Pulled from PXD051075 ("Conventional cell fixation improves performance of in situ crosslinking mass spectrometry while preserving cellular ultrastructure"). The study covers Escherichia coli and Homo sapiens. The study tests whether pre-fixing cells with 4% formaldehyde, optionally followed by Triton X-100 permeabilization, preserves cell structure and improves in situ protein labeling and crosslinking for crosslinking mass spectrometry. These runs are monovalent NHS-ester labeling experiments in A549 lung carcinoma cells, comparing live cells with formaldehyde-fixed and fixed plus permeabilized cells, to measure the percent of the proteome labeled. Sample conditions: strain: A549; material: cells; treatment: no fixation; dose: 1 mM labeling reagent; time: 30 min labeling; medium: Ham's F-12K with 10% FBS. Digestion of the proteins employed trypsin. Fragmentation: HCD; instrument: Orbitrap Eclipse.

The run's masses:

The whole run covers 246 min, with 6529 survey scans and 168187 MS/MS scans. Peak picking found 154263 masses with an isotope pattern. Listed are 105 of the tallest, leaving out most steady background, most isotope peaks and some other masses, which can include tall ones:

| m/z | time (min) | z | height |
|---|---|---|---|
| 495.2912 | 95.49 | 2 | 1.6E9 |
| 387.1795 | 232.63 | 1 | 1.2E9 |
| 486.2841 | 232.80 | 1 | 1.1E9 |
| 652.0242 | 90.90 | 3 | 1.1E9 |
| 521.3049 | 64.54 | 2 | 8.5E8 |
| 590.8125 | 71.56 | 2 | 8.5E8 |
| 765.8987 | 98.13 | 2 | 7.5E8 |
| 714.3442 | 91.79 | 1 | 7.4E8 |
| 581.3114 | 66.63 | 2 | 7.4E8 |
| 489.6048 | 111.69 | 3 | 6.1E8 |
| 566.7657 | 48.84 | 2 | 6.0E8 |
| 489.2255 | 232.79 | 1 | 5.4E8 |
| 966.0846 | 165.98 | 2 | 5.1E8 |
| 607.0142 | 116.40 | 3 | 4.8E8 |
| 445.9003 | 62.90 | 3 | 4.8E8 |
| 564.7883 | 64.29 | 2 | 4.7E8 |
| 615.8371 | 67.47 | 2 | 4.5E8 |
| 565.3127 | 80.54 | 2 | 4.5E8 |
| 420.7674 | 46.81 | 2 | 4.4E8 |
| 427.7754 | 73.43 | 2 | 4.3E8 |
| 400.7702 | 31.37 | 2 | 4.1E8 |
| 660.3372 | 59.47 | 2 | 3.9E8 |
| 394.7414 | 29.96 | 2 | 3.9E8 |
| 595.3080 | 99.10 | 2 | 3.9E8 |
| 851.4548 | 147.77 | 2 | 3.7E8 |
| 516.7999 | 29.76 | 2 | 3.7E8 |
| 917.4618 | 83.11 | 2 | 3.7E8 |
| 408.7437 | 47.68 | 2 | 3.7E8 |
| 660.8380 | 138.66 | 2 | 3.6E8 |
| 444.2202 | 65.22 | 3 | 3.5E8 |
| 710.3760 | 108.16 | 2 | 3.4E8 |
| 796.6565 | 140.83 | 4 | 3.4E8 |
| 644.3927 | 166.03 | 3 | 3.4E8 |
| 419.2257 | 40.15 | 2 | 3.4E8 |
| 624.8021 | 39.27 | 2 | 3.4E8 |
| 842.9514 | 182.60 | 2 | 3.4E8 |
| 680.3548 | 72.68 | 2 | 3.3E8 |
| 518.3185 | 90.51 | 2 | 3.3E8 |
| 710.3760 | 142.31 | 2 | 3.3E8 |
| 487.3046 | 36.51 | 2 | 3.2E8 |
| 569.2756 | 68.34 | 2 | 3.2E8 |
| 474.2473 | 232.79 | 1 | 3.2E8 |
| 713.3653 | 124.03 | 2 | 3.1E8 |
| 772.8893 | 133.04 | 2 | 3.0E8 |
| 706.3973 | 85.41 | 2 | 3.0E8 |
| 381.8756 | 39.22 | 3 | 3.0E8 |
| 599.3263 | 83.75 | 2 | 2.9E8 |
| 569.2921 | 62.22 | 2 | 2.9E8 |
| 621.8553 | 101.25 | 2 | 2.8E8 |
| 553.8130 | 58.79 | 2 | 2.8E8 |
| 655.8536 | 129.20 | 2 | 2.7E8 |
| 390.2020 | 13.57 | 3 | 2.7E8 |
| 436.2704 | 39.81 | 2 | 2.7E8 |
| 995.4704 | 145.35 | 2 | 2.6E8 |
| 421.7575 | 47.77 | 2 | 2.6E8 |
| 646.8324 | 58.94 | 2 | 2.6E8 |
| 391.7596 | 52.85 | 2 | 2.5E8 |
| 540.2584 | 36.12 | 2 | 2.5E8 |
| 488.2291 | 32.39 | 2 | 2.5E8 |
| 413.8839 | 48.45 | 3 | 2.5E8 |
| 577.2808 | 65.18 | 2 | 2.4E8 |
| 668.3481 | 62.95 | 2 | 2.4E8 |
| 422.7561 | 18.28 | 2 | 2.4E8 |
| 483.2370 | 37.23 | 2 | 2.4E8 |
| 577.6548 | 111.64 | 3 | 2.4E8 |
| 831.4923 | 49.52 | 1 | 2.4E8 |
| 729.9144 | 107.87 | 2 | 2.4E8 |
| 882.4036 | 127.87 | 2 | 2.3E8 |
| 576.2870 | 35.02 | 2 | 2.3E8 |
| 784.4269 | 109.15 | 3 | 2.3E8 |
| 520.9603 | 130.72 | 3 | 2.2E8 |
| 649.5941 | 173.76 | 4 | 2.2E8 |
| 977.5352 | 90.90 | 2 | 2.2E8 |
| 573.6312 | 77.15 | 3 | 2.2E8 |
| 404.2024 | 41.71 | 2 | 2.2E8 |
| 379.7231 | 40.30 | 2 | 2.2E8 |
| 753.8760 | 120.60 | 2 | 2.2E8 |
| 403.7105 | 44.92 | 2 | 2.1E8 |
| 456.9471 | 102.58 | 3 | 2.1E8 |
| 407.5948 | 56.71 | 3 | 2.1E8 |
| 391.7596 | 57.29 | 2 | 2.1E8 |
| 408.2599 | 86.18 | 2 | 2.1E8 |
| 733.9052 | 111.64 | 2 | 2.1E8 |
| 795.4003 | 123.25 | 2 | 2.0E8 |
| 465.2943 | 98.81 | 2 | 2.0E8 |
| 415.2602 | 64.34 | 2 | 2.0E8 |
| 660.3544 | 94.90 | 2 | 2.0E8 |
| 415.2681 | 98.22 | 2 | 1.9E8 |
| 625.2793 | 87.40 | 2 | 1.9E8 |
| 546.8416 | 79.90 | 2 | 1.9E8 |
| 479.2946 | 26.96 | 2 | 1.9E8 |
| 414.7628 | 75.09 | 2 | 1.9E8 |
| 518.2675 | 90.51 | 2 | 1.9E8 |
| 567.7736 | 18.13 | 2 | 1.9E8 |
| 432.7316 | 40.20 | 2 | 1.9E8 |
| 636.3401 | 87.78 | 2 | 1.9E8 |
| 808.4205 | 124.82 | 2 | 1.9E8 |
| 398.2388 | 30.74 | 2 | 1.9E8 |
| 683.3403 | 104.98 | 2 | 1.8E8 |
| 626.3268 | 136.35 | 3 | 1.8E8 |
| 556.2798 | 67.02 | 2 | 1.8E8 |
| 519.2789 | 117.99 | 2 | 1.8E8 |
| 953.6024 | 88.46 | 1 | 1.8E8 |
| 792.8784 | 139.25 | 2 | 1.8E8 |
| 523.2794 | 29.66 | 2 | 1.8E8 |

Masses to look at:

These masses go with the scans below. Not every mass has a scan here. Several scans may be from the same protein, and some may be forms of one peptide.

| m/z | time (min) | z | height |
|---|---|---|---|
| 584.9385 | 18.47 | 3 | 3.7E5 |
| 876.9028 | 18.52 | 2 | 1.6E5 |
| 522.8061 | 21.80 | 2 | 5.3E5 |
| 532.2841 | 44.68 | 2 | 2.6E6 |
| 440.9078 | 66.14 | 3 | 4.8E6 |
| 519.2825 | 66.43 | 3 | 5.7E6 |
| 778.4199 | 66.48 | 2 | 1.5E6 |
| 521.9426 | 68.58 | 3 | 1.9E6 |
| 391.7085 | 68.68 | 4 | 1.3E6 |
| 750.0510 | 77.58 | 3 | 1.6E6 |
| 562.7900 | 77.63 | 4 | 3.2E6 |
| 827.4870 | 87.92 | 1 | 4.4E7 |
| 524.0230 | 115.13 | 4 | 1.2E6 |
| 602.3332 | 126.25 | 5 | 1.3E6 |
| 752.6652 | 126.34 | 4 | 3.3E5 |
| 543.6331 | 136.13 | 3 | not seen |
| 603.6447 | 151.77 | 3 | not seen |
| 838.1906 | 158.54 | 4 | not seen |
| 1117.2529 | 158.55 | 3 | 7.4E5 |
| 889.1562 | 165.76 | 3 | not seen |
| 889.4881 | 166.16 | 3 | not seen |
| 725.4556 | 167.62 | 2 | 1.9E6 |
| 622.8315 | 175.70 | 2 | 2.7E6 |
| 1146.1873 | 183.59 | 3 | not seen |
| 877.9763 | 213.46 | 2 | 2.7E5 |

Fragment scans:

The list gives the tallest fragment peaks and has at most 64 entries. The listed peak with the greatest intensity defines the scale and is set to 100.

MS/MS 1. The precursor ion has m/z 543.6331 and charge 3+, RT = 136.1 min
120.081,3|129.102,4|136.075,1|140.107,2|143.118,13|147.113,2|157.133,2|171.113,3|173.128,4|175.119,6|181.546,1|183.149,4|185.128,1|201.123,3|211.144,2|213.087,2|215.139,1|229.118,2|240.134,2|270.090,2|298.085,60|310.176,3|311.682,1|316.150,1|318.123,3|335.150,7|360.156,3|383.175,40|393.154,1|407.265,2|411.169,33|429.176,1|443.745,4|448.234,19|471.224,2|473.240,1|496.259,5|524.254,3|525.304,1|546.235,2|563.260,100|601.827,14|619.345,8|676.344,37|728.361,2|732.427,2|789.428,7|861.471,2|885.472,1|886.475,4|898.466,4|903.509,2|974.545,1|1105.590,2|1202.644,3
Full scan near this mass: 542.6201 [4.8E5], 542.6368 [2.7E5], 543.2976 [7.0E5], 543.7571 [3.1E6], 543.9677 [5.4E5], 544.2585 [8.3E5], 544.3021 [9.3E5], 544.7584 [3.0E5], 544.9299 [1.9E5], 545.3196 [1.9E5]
Proposed peptide: IEK[Propionyl]PPFELPDFIK (0.90)
Source protein: Splicing factor 3B subunit 2 (SF3B2, Q13435)
Peak assignments:
  120.081 Imm-F
  129.102 y1-18
  147.113 y1
  215.139 a2
  310.176 y5^2
  407.265 y3
  496.259 y8-17^2
  601.827 y10^2
  619.345 y5
  676.344 b11-18^2
  732.427 y6
  861.471 y7
  1105.590 y9
  1202.644 y10

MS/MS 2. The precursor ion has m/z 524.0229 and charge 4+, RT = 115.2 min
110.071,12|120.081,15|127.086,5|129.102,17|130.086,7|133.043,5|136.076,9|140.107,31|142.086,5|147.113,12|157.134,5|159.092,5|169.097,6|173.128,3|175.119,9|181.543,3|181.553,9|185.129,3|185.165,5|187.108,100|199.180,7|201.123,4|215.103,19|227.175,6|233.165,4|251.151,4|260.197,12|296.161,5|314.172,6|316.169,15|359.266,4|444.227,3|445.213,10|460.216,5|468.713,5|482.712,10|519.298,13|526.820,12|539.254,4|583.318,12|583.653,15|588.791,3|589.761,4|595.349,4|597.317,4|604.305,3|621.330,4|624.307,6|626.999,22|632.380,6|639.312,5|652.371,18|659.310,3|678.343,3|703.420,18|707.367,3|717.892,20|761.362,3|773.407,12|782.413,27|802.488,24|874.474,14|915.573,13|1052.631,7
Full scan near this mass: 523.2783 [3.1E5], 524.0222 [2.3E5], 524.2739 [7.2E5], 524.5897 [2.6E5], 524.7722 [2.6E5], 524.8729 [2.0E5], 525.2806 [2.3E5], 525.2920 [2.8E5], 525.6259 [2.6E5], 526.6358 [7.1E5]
Proposed peptide: DVMK[Propionyl]EMGGHHIVALC[Carbamidomethyl]VLK (0.90)
Source protein: Hypoxanthine-guanine phosphoribosyltransferase (HPRT1, P00492)
Peak assignments:
  110.071 Imm-H
  129.102 y1-18
  130.086 y1-17
  133.043 Imm-C(cam)
  147.113 y1
  157.134 internal-AL-28
  185.129 internal-AL
  187.108 a2
  215.103 b2
  251.151 internal-HI
  260.197 y2
  296.161 internal-K[Propionyl]E-18
  314.172 internal-K[Propionyl]E
  316.169 internal-MK[Propionyl]
  359.266 y3
  444.227 internal-VALC[Carbamidomethyl]
  445.213 internal-MK[Propionyl]E
  519.298 y4
  526.820 y9^2
  583.318 y15^3
  583.653 y15^3 isotope
  589.761 b10^2
  595.349 y10^2
  626.999 y16^3
  632.380 y5
  652.371 y12^2
  659.310 b5
  703.420 y6
  717.892 y13^2
  773.407 y14-18^2
  782.413 y14^2
  802.488 y7
  874.474 y15^2
  915.573 y8
  1052.631 y9

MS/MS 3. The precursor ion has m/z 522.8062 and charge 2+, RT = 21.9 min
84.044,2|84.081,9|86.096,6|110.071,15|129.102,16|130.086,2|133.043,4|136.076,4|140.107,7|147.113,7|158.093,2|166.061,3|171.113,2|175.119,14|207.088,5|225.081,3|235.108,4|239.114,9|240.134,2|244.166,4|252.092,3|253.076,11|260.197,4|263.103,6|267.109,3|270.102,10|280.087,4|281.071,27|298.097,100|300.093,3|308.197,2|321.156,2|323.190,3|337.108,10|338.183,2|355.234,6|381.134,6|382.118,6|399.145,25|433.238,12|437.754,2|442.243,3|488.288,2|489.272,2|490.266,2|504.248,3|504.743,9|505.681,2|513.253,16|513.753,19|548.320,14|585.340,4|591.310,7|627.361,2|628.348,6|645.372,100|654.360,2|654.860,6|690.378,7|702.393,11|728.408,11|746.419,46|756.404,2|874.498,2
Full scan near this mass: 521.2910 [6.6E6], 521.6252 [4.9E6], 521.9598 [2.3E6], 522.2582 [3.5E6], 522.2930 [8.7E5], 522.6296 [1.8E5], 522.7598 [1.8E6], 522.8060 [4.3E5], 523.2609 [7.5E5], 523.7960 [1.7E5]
Proposed peptide: VAK[Propionyl]VTGGAASK (0.40)
Source protein: Large ribosomal subunit protein uL29 (RPL35, P42766), if the peptide is right
Peak assignments:
  84.081 Imm-K-17
  129.102 y1-18
  130.086 y1-17
  147.113 y1
  171.113 b2
  355.234 b3
  433.238 y5
  437.754 y9^2
  490.266 y6
  591.310 y7
  690.378 y8
  874.498 y9

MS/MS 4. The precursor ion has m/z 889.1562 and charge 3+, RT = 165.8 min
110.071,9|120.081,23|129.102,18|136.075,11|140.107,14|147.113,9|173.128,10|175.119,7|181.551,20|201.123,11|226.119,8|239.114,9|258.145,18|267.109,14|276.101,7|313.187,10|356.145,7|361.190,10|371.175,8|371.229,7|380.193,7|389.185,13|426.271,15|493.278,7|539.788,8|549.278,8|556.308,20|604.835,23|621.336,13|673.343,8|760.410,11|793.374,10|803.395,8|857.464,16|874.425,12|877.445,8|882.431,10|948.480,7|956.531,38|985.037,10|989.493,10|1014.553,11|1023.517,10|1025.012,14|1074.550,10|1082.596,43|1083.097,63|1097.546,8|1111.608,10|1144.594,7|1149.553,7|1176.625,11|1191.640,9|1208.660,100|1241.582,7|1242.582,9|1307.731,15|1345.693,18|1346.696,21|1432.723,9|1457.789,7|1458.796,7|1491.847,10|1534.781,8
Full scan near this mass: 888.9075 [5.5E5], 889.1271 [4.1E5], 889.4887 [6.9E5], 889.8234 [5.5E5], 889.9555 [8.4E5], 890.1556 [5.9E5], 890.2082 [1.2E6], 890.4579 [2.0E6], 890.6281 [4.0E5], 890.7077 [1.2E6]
Proposed peptide: ISLGMPVGPNAHK[Propionyl]VPPPWLIAMQR (0.35)
Source protein: Splicing factor 3B subunit 2 (SF3B2, Q13435), if the peptide is right
Peak assignments:
  110.071 Imm-H
  173.128 a2
  175.119 y1
  201.123 b2
  258.145 internal-SLG
  371.229 b4
  389.185 internal-SLGM
  556.308 y9^2
  604.835 y10^2
  1014.553 y8
  1082.596 y19^2
  1083.097 y19^2 isotope
  1111.608 y9
  1176.625 y21^2
  1191.640 y10-17
  1208.660 y10
  1307.731 y11
  1457.789 b14
  1458.796 b14 isotope
  1491.847 y12

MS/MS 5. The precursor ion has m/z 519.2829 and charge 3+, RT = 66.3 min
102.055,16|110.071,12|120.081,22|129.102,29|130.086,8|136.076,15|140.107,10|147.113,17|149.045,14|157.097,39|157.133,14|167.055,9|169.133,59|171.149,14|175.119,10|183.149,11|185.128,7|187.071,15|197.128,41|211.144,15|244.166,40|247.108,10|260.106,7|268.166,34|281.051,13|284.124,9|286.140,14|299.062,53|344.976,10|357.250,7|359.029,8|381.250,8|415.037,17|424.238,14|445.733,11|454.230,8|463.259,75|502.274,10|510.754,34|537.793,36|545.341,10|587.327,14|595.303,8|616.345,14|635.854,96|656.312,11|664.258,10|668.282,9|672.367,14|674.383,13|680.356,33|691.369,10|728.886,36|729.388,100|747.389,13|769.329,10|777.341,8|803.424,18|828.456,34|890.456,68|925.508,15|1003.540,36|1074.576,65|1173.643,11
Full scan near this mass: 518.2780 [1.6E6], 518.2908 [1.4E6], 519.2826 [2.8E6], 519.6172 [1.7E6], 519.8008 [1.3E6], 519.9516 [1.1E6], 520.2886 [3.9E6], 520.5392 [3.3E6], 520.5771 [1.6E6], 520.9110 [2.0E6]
Proposed peptide: VGEPVALSEEERLK (0.99)
Source protein: Splicing factor 3B subunit 2 (SF3B2, Q13435)
Peak assignments:
  102.055 Imm-E
  129.102 a2
  130.086 y1-17
  147.113 y1
  157.097 b2
  268.166 internal-PVA
  284.124 internal-GEP
  286.140 b3
  381.250 internal-PVAL
  424.238 y11^3
  445.733 y7^2
  502.274 y8^2
  537.793 y9^2
  545.341 y4
  587.327 y10^2
  635.854 y11^2
  674.383 y5
  691.369 y12-18^2
  728.886 y13^2
  803.424 y6
  890.456 y7
  1003.540 y8
  1074.576 y9
  1173.643 y10
Looks chimeric with: IPVGPETLGR/2 at m/z 519.80, with y1 175.119, b2 211.144, y6 672.367, y7 729.388, y8 828.456, y9 925.508

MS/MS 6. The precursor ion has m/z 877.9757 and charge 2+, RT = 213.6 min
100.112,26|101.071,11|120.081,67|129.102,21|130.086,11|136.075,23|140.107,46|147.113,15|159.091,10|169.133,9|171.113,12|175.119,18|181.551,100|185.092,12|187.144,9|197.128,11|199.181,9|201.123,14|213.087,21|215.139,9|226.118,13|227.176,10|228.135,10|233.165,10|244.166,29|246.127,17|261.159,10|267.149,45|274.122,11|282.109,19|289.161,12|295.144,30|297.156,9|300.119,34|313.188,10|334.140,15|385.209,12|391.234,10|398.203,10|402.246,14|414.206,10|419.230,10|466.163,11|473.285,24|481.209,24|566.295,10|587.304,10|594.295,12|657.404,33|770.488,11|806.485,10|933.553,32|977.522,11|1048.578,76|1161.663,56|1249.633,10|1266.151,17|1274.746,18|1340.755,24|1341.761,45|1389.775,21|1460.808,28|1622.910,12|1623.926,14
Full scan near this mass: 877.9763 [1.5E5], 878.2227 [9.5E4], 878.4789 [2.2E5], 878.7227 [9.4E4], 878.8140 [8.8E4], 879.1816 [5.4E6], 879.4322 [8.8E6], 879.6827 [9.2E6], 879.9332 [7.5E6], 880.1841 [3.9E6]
Proposed peptide: FFADLLDYIK[Propionyl]ALNR (0.90)
Source protein: Hypoxanthine-guanine phosphoribosyltransferase (HPRT1, P00492)
Peak assignments:
  120.081 Imm-F
  136.075 Imm-Y
  175.119 y1
  199.181 internal-LL-28
  227.176 internal-LL
  228.135 internal-LN
  267.149 a2
  289.161 y2
  295.144 b2
  334.140 internal-FAD
  402.246 y3
  473.285 y4
  481.209 b4
  566.295 a5
  594.295 b5
  657.404 y5
  770.488 y6
  933.553 y7
  1048.578 y8
  1161.663 y9
  1274.746 y10
  1389.775 y11
  1460.808 y12

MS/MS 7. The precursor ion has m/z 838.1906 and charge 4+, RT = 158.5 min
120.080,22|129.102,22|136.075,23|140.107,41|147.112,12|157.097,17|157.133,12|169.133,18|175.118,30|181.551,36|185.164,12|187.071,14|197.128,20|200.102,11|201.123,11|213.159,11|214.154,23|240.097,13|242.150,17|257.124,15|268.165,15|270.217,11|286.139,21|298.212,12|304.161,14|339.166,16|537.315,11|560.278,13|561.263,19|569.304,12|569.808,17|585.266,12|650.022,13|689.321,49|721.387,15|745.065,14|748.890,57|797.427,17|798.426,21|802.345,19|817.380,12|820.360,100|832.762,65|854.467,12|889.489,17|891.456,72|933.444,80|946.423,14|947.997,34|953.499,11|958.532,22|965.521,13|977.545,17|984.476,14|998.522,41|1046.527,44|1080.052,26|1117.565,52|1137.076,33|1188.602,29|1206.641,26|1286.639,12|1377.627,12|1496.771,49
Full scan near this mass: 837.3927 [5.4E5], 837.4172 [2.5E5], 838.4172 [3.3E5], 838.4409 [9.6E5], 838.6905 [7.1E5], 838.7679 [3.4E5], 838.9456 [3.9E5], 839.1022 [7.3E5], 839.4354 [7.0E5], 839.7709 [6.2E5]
Proposed peptide: VGEPVALSEEERLK[Propionyl]LAQQQAALLMQQEER (0.75)
Source protein: Splicing factor 3B subunit 2 (SF3B2, Q13435), if the peptide is right
Peak assignments:
  129.102 a2
  157.097 b2
  175.118 y1
  268.165 internal-PVA
  286.139 b3
  298.212 internal-ALL
  304.161 y2
  561.263 y4
  689.321 y5
  721.387 b19^3
  745.065 b20^3
  797.427 b14^2
  802.345 y6-18
  820.360 y6
  889.489 b16^2
  933.444 y7
  1046.527 y8
  1117.565 y9
  1188.602 y10

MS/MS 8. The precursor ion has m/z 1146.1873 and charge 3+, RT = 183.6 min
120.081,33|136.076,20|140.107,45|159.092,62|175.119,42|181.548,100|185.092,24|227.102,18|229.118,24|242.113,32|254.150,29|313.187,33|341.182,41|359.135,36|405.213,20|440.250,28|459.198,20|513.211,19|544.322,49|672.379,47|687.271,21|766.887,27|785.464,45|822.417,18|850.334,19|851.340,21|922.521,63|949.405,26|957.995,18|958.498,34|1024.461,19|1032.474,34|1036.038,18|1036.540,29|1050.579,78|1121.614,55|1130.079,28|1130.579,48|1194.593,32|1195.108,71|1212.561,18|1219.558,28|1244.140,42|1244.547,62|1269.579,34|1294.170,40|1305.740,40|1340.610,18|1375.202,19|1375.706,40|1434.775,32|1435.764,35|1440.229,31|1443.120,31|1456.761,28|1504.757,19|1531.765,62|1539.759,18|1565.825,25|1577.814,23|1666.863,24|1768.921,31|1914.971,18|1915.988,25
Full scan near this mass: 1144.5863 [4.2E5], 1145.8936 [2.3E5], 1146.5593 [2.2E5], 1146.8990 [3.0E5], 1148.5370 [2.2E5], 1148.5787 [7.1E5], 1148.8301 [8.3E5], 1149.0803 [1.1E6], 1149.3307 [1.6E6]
Proposed peptide: SPGVVISDDEPGYDLDLFC[Carbamidomethyl]IPN[Deamidated]HYAEDLER (0.85)
Source protein: Hypoxanthine-guanine phosphoribosyltransferase (HPRT1, P00492)
Peak assignments:
  120.081 Imm-F
  136.076 Imm-Y
  175.119 y1
  185.092 b2
  242.113 b3
  313.187 a4
  341.182 b4
  440.250 b5
  1032.474 y8
  1219.558 y20^2
  1244.547 y10
  1340.610 y11-17

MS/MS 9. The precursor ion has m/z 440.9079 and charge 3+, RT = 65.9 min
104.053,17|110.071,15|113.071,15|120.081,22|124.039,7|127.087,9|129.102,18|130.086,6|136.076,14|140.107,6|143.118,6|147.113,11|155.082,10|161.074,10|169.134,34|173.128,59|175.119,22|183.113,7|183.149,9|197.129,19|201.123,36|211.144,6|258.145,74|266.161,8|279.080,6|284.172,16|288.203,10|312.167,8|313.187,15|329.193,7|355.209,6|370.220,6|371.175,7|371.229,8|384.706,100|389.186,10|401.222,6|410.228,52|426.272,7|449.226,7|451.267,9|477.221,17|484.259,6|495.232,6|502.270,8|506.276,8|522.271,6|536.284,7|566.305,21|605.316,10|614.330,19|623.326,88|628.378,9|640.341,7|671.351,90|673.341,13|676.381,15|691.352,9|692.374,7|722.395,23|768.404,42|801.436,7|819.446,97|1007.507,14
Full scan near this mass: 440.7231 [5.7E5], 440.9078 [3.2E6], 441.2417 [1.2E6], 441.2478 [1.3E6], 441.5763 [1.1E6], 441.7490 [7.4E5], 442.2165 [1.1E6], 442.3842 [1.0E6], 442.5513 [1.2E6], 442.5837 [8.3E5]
Proposed peptide: ISLGMPVGPNAHK (0.99)
Source protein: Splicing factor 3B subunit 2 (SF3B2, Q13435)
Peak assignments:
  104.053 Imm-M
  110.071 Imm-H
  129.102 y1-18
  130.086 y1-17
  147.113 y1
  173.128 a2
  183.113 b2-18
  201.123 b2
  258.145 internal-SLG
  266.161 y2-18
  284.172 y2
  312.167 y6^2
  355.209 y3
  371.229 b4
  389.186 internal-SLGM
  410.228 y8^2
  484.259 b5-18
  502.270 b5
  536.284 internal-PVGPNA
  566.305 y5
  623.326 y6
  722.395 y7
  819.446 y8
  1007.507 y10

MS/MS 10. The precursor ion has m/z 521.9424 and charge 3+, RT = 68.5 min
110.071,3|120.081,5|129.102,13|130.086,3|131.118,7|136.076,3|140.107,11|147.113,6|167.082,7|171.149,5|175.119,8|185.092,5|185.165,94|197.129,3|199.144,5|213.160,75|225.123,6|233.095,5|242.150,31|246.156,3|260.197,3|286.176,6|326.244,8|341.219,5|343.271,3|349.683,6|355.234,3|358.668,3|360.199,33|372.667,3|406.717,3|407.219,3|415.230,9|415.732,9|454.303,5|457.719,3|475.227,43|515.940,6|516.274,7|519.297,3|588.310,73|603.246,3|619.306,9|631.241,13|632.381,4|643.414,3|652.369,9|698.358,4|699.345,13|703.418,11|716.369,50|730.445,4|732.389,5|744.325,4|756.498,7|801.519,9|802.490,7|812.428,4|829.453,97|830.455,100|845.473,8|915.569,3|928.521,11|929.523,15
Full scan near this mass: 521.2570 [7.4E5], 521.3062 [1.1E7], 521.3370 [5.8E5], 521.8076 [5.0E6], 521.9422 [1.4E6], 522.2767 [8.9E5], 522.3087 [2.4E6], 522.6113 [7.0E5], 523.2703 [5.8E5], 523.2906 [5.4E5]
Against scan 2, the neutral mass is about 529.26 Da lighter. Recurring here: scan 2's y1, y2, y4, y5, y6, y7, y8 and y12^2.
Proposed peptide: EMGGHHIVALC[Carbamidomethyl]VLK (0.90)
Source protein: Hypoxanthine-guanine phosphoribosyltransferase (HPRT1, P00492)
Peak assignments:
  110.071 Imm-H
  129.102 y1-18
  130.086 y1-17
  147.113 y1
  233.095 a2
  260.197 y2
  372.667 b7-18^2
  457.719 b9-18^2
  515.940 p-18^3
  516.274 p-18^3 isotope
  519.297 y4
  631.241 b6-18
  632.381 y5
  652.369 y12^2
  703.418 y6
  744.325 b7-18
  802.490 y7
  915.569 y8
Looks chimeric with: IVLQIDNAR/2 at m/z 521.31, with y1 175.119, b2 213.160, y2 246.156, b3 326.244, y3 360.199, b4 454.303, y4 475.227, y5 588.310, y6 716.369, y7 829.453, y8 928.521

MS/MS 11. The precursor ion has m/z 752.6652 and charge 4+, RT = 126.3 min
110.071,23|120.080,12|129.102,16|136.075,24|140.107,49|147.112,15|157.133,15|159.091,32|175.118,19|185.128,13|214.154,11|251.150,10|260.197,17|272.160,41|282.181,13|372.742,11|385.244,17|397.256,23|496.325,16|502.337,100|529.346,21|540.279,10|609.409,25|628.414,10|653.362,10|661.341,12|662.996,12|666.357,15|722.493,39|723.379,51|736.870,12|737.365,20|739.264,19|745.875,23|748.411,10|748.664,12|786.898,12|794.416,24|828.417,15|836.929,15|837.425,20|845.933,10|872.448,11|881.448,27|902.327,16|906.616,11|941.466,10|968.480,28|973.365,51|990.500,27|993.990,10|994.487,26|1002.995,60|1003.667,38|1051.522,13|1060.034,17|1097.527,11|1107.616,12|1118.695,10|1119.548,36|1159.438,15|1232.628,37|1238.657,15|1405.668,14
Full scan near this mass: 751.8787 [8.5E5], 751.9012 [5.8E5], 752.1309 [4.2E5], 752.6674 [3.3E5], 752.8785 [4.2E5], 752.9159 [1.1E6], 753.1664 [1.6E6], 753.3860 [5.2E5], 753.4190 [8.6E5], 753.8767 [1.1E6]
Proposed peptide: QLVARPDVVEMHDVTAQDPK[Propionyl]LLVHLK (0.90)
Source protein: Splicing factor 3B subunit 2 (SF3B2, Q13435)
Peak assignments:
  110.071 Imm-H
  129.102 y1-18
  147.112 y1
  214.154 a2
  251.150 internal-HL
  260.197 y2
  272.160 internal-VTA
  282.181 internal-PK[Propionyl]
  397.256 y3
  496.325 y4
  502.337 y8^2
  609.409 y5
  722.493 y6
  736.870 b13-18^2
  737.365 b13-17^2
  745.875 b13^2
  748.411 p-17^4
  748.664 p-17^4 isotope
  786.898 b14-17^2
  836.929 b15-18^2
  837.425 b15-17^2
  845.933 b15^2
  872.448 b16-18^2
  881.448 b16^2
  906.616 y7
  993.990 b18-18^2
  994.487 b18-17^2
  1002.995 b18^2
  1003.667 y8
  1051.522 b19^2
  1107.616 b10
  1118.695 y9
  1238.657 b11

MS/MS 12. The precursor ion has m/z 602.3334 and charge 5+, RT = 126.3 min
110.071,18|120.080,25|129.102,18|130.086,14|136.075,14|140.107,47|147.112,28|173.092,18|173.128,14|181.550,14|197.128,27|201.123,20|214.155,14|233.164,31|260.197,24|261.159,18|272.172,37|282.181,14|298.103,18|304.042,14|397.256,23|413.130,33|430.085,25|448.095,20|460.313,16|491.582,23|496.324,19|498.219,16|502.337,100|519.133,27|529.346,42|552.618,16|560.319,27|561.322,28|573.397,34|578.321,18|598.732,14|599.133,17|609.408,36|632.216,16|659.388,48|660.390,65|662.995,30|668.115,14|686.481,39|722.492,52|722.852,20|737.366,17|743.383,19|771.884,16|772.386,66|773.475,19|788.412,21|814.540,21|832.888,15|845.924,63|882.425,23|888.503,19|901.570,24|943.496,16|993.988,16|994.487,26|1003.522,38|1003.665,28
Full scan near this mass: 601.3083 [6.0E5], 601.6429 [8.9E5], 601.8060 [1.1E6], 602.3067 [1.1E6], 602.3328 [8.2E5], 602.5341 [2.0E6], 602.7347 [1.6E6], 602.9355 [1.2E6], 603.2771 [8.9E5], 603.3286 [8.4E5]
Proposed peptide: QLVARPDVVEMHDVTAQDPK[Propionyl]LLVHLK (0.40)
Source protein: Splicing factor 3B subunit 2 (SF3B2, Q13435), if the peptide is right
Peak assignments:
  110.071 Imm-H
  129.102 y1-18
  130.086 y1-17
  147.112 y1
  214.155 a2
  260.197 y2
  397.256 y3
  496.324 y4
  502.337 y8^2
  598.732 p-18^5
  609.408 y5
  722.492 y6
  737.366 b13-17^2
  993.988 b18-18^2
  994.487 b18-17^2
  1003.665 y8

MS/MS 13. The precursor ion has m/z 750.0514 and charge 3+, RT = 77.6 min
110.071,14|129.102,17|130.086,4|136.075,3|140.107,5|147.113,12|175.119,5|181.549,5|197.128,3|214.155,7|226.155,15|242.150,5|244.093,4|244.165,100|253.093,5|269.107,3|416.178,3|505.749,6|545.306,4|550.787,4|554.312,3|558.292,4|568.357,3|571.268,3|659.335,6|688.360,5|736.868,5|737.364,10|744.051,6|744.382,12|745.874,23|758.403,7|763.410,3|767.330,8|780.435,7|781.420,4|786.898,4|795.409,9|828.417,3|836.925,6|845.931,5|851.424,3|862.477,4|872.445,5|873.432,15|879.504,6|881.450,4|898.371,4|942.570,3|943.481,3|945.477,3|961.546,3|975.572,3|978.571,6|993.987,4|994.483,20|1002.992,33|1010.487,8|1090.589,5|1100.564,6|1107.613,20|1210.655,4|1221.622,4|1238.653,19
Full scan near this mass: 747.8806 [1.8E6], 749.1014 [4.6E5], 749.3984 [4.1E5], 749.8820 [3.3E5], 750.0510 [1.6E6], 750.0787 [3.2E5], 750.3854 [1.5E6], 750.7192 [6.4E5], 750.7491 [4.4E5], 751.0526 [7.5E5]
Compared with scan 11, the neutral mass is about 759.50 Da lighter. Recurring here: that scan's b10, b11, b13^2, b15^2, b16^2, b18^2 and y1. Shifted by that mass: that scan's y8 to 244.165 (y2 here).
Proposed peptide: QLVARPDVVEMHDVTAQDPK (0.99)
Source protein: Splicing factor 3B subunit 2 (SF3B2, Q13435)
Peak assignments:
  110.071 Imm-H
  129.102 y1-18
  130.086 y1-17
  147.113 y1
  214.155 a2
  226.155 y2-18
  242.150 b2
  244.093 internal-QD
  244.165 y2
  253.093 internal-HD
  269.107 internal-MH
  416.178 internal-TAQD
  505.749 y9^2
  545.306 b10-18^2
  554.312 b10^2
  558.292 y5
  568.357 b5
  571.268 y10^2
  659.335 y6
  688.360 b12^2
  736.868 b13-18^2
  737.364 b13-17^2
  744.051 p-18^3
  744.382 p-18^3 isotope
  745.874 b13^2
  758.403 y7
  763.410 b7-17
  780.435 b7
  786.898 b14-17^2
  795.409 b14^2
  836.925 b15-18^2
  845.931 b15^2
  862.477 b8-17
  872.445 b16-18^2
  873.432 y8
  879.504 b8
  881.450 b16^2
  945.477 b17^2
  961.546 b9-17
  978.571 b9
  993.987 b18-18^2
  994.483 b18-17^2
  1002.992 b18^2
  1010.487 y9
  1090.589 b10-17
  1107.613 b10
  1210.655 a11
  1221.622 b11-17
  1238.653 b11

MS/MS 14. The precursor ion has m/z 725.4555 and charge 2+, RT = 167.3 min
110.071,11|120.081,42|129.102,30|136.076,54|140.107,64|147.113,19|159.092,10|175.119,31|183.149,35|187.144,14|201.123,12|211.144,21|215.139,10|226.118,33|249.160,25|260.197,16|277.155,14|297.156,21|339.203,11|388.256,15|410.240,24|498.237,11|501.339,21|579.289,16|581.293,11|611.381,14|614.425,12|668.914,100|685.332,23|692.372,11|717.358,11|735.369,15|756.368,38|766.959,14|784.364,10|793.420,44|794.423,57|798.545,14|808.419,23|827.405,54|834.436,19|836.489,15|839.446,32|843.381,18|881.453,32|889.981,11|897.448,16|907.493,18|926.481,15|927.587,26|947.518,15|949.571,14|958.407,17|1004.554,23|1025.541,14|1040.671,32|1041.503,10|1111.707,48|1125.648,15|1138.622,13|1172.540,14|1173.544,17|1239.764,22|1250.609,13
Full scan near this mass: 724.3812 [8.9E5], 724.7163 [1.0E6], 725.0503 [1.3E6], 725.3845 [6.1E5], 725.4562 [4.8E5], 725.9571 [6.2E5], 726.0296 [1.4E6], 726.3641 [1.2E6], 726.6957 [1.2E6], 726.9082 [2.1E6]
Proposed peptide: IPQALEK[Propionyl]ILQLK (0.90)
Source protein: Splicing factor 3B subunit 2 (SF3B2, Q13435)
Peak assignments:
  129.102 y1-18
  147.113 y1
  183.149 a2
  211.144 b2
  260.197 y2
  297.156 internal-PQA
  339.203 b3
  388.256 y3
  410.240 b4
  501.339 y4
  611.381 y10-18^2
  614.425 y5
  668.914 y11^2
  798.545 y6
  836.489 b7
  927.587 y7
  949.571 b8
  1040.671 y8
  1111.707 y9
  1239.764 y10

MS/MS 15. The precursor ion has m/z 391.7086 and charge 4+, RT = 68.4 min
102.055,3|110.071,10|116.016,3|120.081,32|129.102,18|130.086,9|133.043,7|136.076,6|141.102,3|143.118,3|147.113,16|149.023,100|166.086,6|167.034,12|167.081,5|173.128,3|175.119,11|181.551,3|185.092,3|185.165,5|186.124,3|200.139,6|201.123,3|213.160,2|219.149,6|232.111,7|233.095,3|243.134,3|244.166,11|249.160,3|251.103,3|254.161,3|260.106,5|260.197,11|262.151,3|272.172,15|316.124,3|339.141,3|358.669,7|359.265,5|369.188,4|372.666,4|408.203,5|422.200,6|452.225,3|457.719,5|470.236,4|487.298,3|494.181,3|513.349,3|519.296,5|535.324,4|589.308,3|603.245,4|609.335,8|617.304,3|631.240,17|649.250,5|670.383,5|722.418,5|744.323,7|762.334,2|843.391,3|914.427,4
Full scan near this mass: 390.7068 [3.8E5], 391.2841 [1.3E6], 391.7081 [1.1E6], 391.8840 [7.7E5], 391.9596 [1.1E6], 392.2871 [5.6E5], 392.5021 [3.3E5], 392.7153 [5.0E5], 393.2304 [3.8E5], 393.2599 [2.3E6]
The same neutral mass as scan 10, at another charge and at about the same time. Shared peaks include scan 10's y1, y2 and y4.
Proposed peptide: EMGGHHIVALC[Carbamidomethyl]VLK (0.90)
Source protein: Hypoxanthine-guanine phosphoribosyltransferase (HPRT1, P00492)
Peak assignments:
  102.055 a1
  110.071 Imm-H
  129.102 y1-18
  130.086 y1-17
  133.043 Imm-C(cam)
  147.113 y1
  233.095 a2
  260.197 y2
  316.124 b6-18^2
  359.265 y3
  372.666 b7-18^2
  422.200 b8-18^2
  457.719 b9-18^2
  494.181 b5-18
  519.296 y4
  631.240 b6-18
  649.250 b6
  744.323 b7-18
  762.334 b7
  843.391 b8-18
  914.427 b9-18

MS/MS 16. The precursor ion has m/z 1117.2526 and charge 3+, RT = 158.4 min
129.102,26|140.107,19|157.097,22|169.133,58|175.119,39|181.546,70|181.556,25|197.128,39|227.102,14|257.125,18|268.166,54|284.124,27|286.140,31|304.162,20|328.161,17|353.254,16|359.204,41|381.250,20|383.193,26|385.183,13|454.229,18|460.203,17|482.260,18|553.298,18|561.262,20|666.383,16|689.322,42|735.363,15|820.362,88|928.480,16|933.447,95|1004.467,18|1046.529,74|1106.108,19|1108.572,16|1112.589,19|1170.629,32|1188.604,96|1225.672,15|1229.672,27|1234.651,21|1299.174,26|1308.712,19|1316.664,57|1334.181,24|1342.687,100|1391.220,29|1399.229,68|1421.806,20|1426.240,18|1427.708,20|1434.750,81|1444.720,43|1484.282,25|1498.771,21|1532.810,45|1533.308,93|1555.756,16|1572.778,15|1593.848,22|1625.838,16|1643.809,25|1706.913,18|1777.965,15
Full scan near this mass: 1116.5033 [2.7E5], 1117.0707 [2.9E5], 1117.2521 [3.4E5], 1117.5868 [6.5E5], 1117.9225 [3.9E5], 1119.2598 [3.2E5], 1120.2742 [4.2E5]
Relative to scan 5, the neutral mass is about 1793.91 Da heavier. Recurring here: scan 5's b2 and b3. Moved by the same mass, divided by the ion's charge: scan 5's y7^2 to 1342.687 (y22^2 here), y8^2 to 1399.229 (y23^2 here), y9^2 to 1434.750 (y24^2 here), y10^2 to 1484.282 (y25^2 here), y11^2 to 1532.810 (y26^2 here).
Proposed peptide: VGEPVALSEEERLK[Propionyl]LAQQQAALLMQQEER (0.90)
Source protein: Splicing factor 3B subunit 2 (SF3B2, Q13435)
Peak assignments:
  129.102 a2
  157.097 b2
  169.133 internal-PV-28
  175.119 y1
  197.128 internal-PV
  227.102 internal-EP
  257.125 internal-QQ
  268.166 internal-PVA
  284.124 internal-GEP
  286.140 b3
  304.162 y2
  328.161 internal-AQQ
  381.250 internal-PVAL
  383.193 b4
  385.183 internal-QQQ
  482.260 b5
  553.298 b6
  561.262 y4
  666.383 b7
  689.322 y5
  820.362 y6
  933.447 y7
  1046.529 y8
  1108.572 b20-17^2
  1188.604 y10
  1234.651 y20^2
  1299.174 y21^2
  1316.664 y11
  1334.181 y22-17^2
  1342.687 y22^2
  1399.229 y23^2
  1426.240 y24-17^2
  1434.750 y24^2
  1444.720 y12
  1484.282 y25^2
  1532.810 y26^2
  1533.308 y26^2 isotope
  1555.756 y13-17
  1572.778 y13
  1593.848 b14
  1625.838 y28^2
  1643.809 y14
  1777.965 b16

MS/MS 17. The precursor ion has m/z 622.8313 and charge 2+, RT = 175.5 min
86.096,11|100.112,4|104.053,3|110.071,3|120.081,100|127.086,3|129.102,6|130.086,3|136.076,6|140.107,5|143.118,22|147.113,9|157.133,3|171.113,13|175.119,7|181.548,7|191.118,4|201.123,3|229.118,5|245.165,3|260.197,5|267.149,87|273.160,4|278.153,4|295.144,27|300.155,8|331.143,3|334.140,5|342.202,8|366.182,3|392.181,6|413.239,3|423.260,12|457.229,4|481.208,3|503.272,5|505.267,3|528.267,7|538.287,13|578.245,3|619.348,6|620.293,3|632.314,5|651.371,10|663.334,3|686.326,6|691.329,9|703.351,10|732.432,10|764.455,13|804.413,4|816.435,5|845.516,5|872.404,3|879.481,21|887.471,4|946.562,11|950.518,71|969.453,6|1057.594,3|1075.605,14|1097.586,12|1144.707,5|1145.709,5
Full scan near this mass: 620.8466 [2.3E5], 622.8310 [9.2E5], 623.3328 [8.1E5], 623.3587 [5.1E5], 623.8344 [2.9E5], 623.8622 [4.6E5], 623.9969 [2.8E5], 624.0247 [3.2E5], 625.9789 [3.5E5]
Compared with scan 6, the neutral mass is about 510.29 Da lighter. The peaks in common include that scan's b2 and b4. Shifted by that mass: that scan's y5 to 147.113 (y1 here), y6 to 260.197 (y2 here), y7 to 423.260 (y3 here), y8 to 538.287 (y4 here), y9 to 651.371 (y5 here).
Proposed peptide: FFADLLDYIK (0.99)
Source protein: Hypoxanthine-guanine phosphoribosyltransferase (HPRT1, P00492)
Peak assignments:
  86.096 Imm-L/I
  120.081 Imm-F
  129.102 y1-18
  130.086 y1-17
  136.076 Imm-Y
  147.113 y1
  201.123 internal-DL-28
  229.118 internal-DL
  260.197 y2
  267.149 a2
  295.144 b2
  334.140 internal-FAD
  342.202 internal-DLL
  366.182 b3
  392.181 internal-LDY
  413.239 internal-ADLL
  423.260 y3
  457.229 internal-DLLD
  481.208 b4
  505.267 internal-LLDY
  538.287 y4
  651.371 y5
  764.455 y6
  879.481 y7
  950.518 y8
  1097.586 y9
Looks chimeric with: AVETLLDLIMK/2 at m/z 623.36, with b2 171.113, y2 278.153, b3 300.155, y5 619.348, y6 732.432, y7 845.516, y8 946.562, y9 1075.605

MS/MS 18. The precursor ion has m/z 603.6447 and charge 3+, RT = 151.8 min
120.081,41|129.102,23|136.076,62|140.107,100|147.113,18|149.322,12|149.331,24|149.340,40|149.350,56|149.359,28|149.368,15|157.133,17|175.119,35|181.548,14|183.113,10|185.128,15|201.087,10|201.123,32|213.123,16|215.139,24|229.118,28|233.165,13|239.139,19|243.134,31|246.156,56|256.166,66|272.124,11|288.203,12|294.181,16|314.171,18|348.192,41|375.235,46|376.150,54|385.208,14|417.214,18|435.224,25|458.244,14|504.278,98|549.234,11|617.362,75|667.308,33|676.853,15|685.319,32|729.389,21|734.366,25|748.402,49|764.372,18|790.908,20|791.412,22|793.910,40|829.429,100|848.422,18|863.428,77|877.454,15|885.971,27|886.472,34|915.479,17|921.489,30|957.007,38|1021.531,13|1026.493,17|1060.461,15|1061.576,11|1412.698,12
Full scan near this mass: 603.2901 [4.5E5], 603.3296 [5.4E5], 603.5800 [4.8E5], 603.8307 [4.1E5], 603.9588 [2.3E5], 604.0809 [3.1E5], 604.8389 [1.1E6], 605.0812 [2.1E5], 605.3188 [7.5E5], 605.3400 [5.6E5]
Proposed peptide: IDIDYQK[Propionyl]LHDAFFK (0.75)
Source protein: Splicing factor 3B subunit 2 (SF3B2, Q13435), if the peptide is right
Peak assignments:
  120.081 Imm-F
  129.102 y1-18
  136.076 Imm-Y
  147.113 y1
  201.123 a2
  229.118 b2
  294.181 y2
  676.853 y10^2
  734.366 y11^2
  764.372 y6
  790.908 y12^2
  791.412 y12^2 isotope
  848.422 y13^2
  877.454 y7
  1061.576 y8

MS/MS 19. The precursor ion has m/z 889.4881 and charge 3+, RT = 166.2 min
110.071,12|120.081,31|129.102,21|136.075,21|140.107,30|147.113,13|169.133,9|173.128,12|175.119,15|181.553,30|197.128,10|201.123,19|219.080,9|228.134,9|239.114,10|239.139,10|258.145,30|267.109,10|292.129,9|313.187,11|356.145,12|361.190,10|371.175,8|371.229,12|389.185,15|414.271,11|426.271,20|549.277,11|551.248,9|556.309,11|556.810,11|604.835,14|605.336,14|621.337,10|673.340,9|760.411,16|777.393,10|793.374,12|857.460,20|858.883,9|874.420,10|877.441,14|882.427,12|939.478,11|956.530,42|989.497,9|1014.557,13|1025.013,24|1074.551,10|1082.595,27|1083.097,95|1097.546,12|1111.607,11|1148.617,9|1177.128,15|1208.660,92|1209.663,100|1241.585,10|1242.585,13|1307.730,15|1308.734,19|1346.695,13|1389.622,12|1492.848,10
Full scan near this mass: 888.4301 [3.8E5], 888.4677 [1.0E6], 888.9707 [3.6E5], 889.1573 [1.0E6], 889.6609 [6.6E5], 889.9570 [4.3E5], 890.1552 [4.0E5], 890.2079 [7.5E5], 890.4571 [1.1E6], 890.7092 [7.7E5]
Proposed peptide: ISLGMPVGPNAHK[Carbamidomethyl]VPPPWLIAMQR (0.40)
Source protein: Splicing factor 3B subunit 2 (SF3B2, Q13435), if the peptide is right
Peak assignments:
  110.071 Imm-H
  173.128 a2
  175.119 y1
  201.123 b2
  258.145 internal-SLG
  371.229 b4
  389.185 internal-SLGM
  556.309 y9^2
  556.810 y9^2 isotope
  604.835 y10^2
  605.336 y10^2 isotope
  956.530 y16^2
  1014.557 y8
  1083.097 y19^2
  1111.607 y9
  1148.617 y20^2
  1177.128 y21^2
  1208.660 y10
  1209.663 y10 isotope
  1307.730 y11
  1308.734 y11 isotope
  1492.848 y12

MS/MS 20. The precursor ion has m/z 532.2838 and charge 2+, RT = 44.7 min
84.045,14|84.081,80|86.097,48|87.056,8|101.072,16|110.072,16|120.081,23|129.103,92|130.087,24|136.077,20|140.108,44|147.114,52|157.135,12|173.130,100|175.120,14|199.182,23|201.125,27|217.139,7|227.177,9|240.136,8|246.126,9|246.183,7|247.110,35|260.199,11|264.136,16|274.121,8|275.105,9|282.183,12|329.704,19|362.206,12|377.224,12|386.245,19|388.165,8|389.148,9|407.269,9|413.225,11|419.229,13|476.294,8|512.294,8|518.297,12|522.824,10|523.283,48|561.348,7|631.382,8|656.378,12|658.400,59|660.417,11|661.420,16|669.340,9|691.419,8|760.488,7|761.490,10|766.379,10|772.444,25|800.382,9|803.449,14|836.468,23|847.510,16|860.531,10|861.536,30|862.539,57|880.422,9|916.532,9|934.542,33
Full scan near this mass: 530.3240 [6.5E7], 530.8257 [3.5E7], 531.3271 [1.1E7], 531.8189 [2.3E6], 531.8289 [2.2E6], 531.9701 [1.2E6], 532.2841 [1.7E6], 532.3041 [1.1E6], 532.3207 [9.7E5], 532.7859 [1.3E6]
Proposed peptide: QYNPK[Propionyl]MVK (0.90)
Source protein: Hypoxanthine-guanine phosphoribosyltransferase (HPRT1, P00492)
Peak assignments:
  84.045 Imm-Q-17
  84.081 Imm-K-17
  87.056 Imm-N
  101.072 a1
  129.103 y1-18
  130.087 y1-17
  136.077 Imm-Y
  147.114 y1
  246.183 y2
  264.136 a2
  274.121 b2-18
  275.105 b2-17
  329.704 y5^2
  377.224 y3
  388.165 b3-18
  389.148 b3-17
  413.225 internal-PK[Propionyl]M
  512.294 internal-PK[Propionyl]MV
  523.283 p-18^2
  561.348 y4
  658.400 y5
  669.340 b5-18
  772.444 y6
  800.382 b6-18

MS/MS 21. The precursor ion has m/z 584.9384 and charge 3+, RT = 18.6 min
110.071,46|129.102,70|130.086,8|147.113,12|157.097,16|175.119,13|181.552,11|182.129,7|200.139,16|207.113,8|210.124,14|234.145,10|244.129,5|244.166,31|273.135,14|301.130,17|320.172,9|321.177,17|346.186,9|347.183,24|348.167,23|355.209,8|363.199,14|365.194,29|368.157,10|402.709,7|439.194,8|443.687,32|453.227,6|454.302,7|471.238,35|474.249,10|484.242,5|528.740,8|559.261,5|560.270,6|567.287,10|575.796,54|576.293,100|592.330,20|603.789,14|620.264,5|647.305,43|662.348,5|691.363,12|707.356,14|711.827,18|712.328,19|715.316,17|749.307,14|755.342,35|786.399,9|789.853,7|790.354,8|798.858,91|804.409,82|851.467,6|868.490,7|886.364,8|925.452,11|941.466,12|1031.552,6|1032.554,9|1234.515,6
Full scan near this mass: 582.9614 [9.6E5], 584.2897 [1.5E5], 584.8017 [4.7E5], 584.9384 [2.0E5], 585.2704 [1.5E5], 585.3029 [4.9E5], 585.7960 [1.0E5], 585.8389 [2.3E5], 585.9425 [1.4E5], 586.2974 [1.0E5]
Proposed peptide: GVSSESSGDREK[Propionyl]DSTR (0.85)
Source protein: Splicing factor 3B subunit 2 (SF3B2, Q13435)
Peak assignments:
  129.102 a2
  157.097 b2
  175.119 y1
  244.129 b3
  363.199 y3
  474.249 y7^2
  560.270 y9^2
  603.789 y10^2
  647.305 y11^2
  662.348 y5
  711.827 y12^2
  712.328 y12^2 isotope
  755.342 y13^2
  789.853 b15^2
  790.354 b15^2 isotope
  798.858 y14^2

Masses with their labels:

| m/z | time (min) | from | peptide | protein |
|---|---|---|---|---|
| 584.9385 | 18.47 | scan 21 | GVSSESSGDREK[Propionyl]DSTR | SF3B2 |
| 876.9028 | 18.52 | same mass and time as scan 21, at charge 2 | GVSSESSGDREK[Propionyl]DSTR | SF3B2 |
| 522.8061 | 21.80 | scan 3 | VAK[Propionyl]VTGGAASK (only a guess) | RPL35, if the peptide is right |
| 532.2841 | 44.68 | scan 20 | QYNPK[Propionyl]MVK | HPRT1 |
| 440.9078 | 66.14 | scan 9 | ISLGMPVGPNAHK | SF3B2 |
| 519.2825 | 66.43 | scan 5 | VGEPVALSEEERLK | SF3B2 |
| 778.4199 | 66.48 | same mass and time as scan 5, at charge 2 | VGEPVALSEEERLK | SF3B2 |
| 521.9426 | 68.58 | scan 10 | EMGGHHIVALC[Carbamidomethyl]VLK | HPRT1 |
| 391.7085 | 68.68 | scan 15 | EMGGHHIVALC[Carbamidomethyl]VLK | HPRT1 |
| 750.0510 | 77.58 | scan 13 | QLVARPDVVEMHDVTAQDPK | SF3B2 |
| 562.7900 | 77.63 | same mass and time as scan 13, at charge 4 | QLVARPDVVEMHDVTAQDPK | SF3B2 |
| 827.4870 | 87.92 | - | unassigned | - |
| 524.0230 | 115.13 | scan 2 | DVMK[Propionyl]EMGGHHIVALC[Carbamidomethyl]VLK | HPRT1 |
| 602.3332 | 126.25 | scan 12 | QLVARPDVVEMHDVTAQDPK[Propionyl]LLVHLK (only a guess) | SF3B2, if the peptide is right |
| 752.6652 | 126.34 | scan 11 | QLVARPDVVEMHDVTAQDPK[Propionyl]LLVHLK | SF3B2 |
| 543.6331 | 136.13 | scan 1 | IEK[Propionyl]PPFELPDFIK | SF3B2 |
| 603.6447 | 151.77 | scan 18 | IDIDYQK[Propionyl]LHDAFFK (uncertain) | SF3B2, if the peptide is right |
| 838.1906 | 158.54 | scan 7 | VGEPVALSEEERLK[Propionyl]LAQQQAALLMQQEER (uncertain) | SF3B2, if the peptide is right |
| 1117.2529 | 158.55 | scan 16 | VGEPVALSEEERLK[Propionyl]LAQQQAALLMQQEER | SF3B2 |
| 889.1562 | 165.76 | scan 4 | ISLGMPVGPNAHK[Propionyl]VPPPWLIAMQR (only a guess) | SF3B2, if the peptide is right |
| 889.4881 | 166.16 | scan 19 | ISLGMPVGPNAHK[Carbamidomethyl]VPPPWLIAMQR (only a guess) | SF3B2, if the peptide is right |
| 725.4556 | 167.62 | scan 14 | IPQALEK[Propionyl]ILQLK | SF3B2 |
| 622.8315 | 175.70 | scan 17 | FFADLLDYIK | HPRT1 |
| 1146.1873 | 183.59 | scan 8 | SPGVVISDDEPGYDLDLFC[Carbamidomethyl]IPN[Deamidated]HYAEDLER | HPRT1 |
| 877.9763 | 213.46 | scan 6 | FFADLLDYIK[Propionyl]ALNR | HPRT1 |

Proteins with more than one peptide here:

- Scans 1, 5, 9, 11, 13, 14, 16 and 21: 8 peptides of Splicing factor 3B subunit 2 (SF3B2, Q13435). These scans cover residues 135-163, 269-280, 341-356, 467-492, 517-529 and 615-627 of its 895 residues. Scans 4, 7, 12, 18 and 19 may belong here too.
- Scans 2, 6, 8, 10, 15, 17 and 20: 6 peptides of Hypoxanthine-guanine phosphoribosyltransferase (HPRT1, P00492). These scans cover residues 5-34, 52-69, 74-87 and 152-159 of its 218 residues.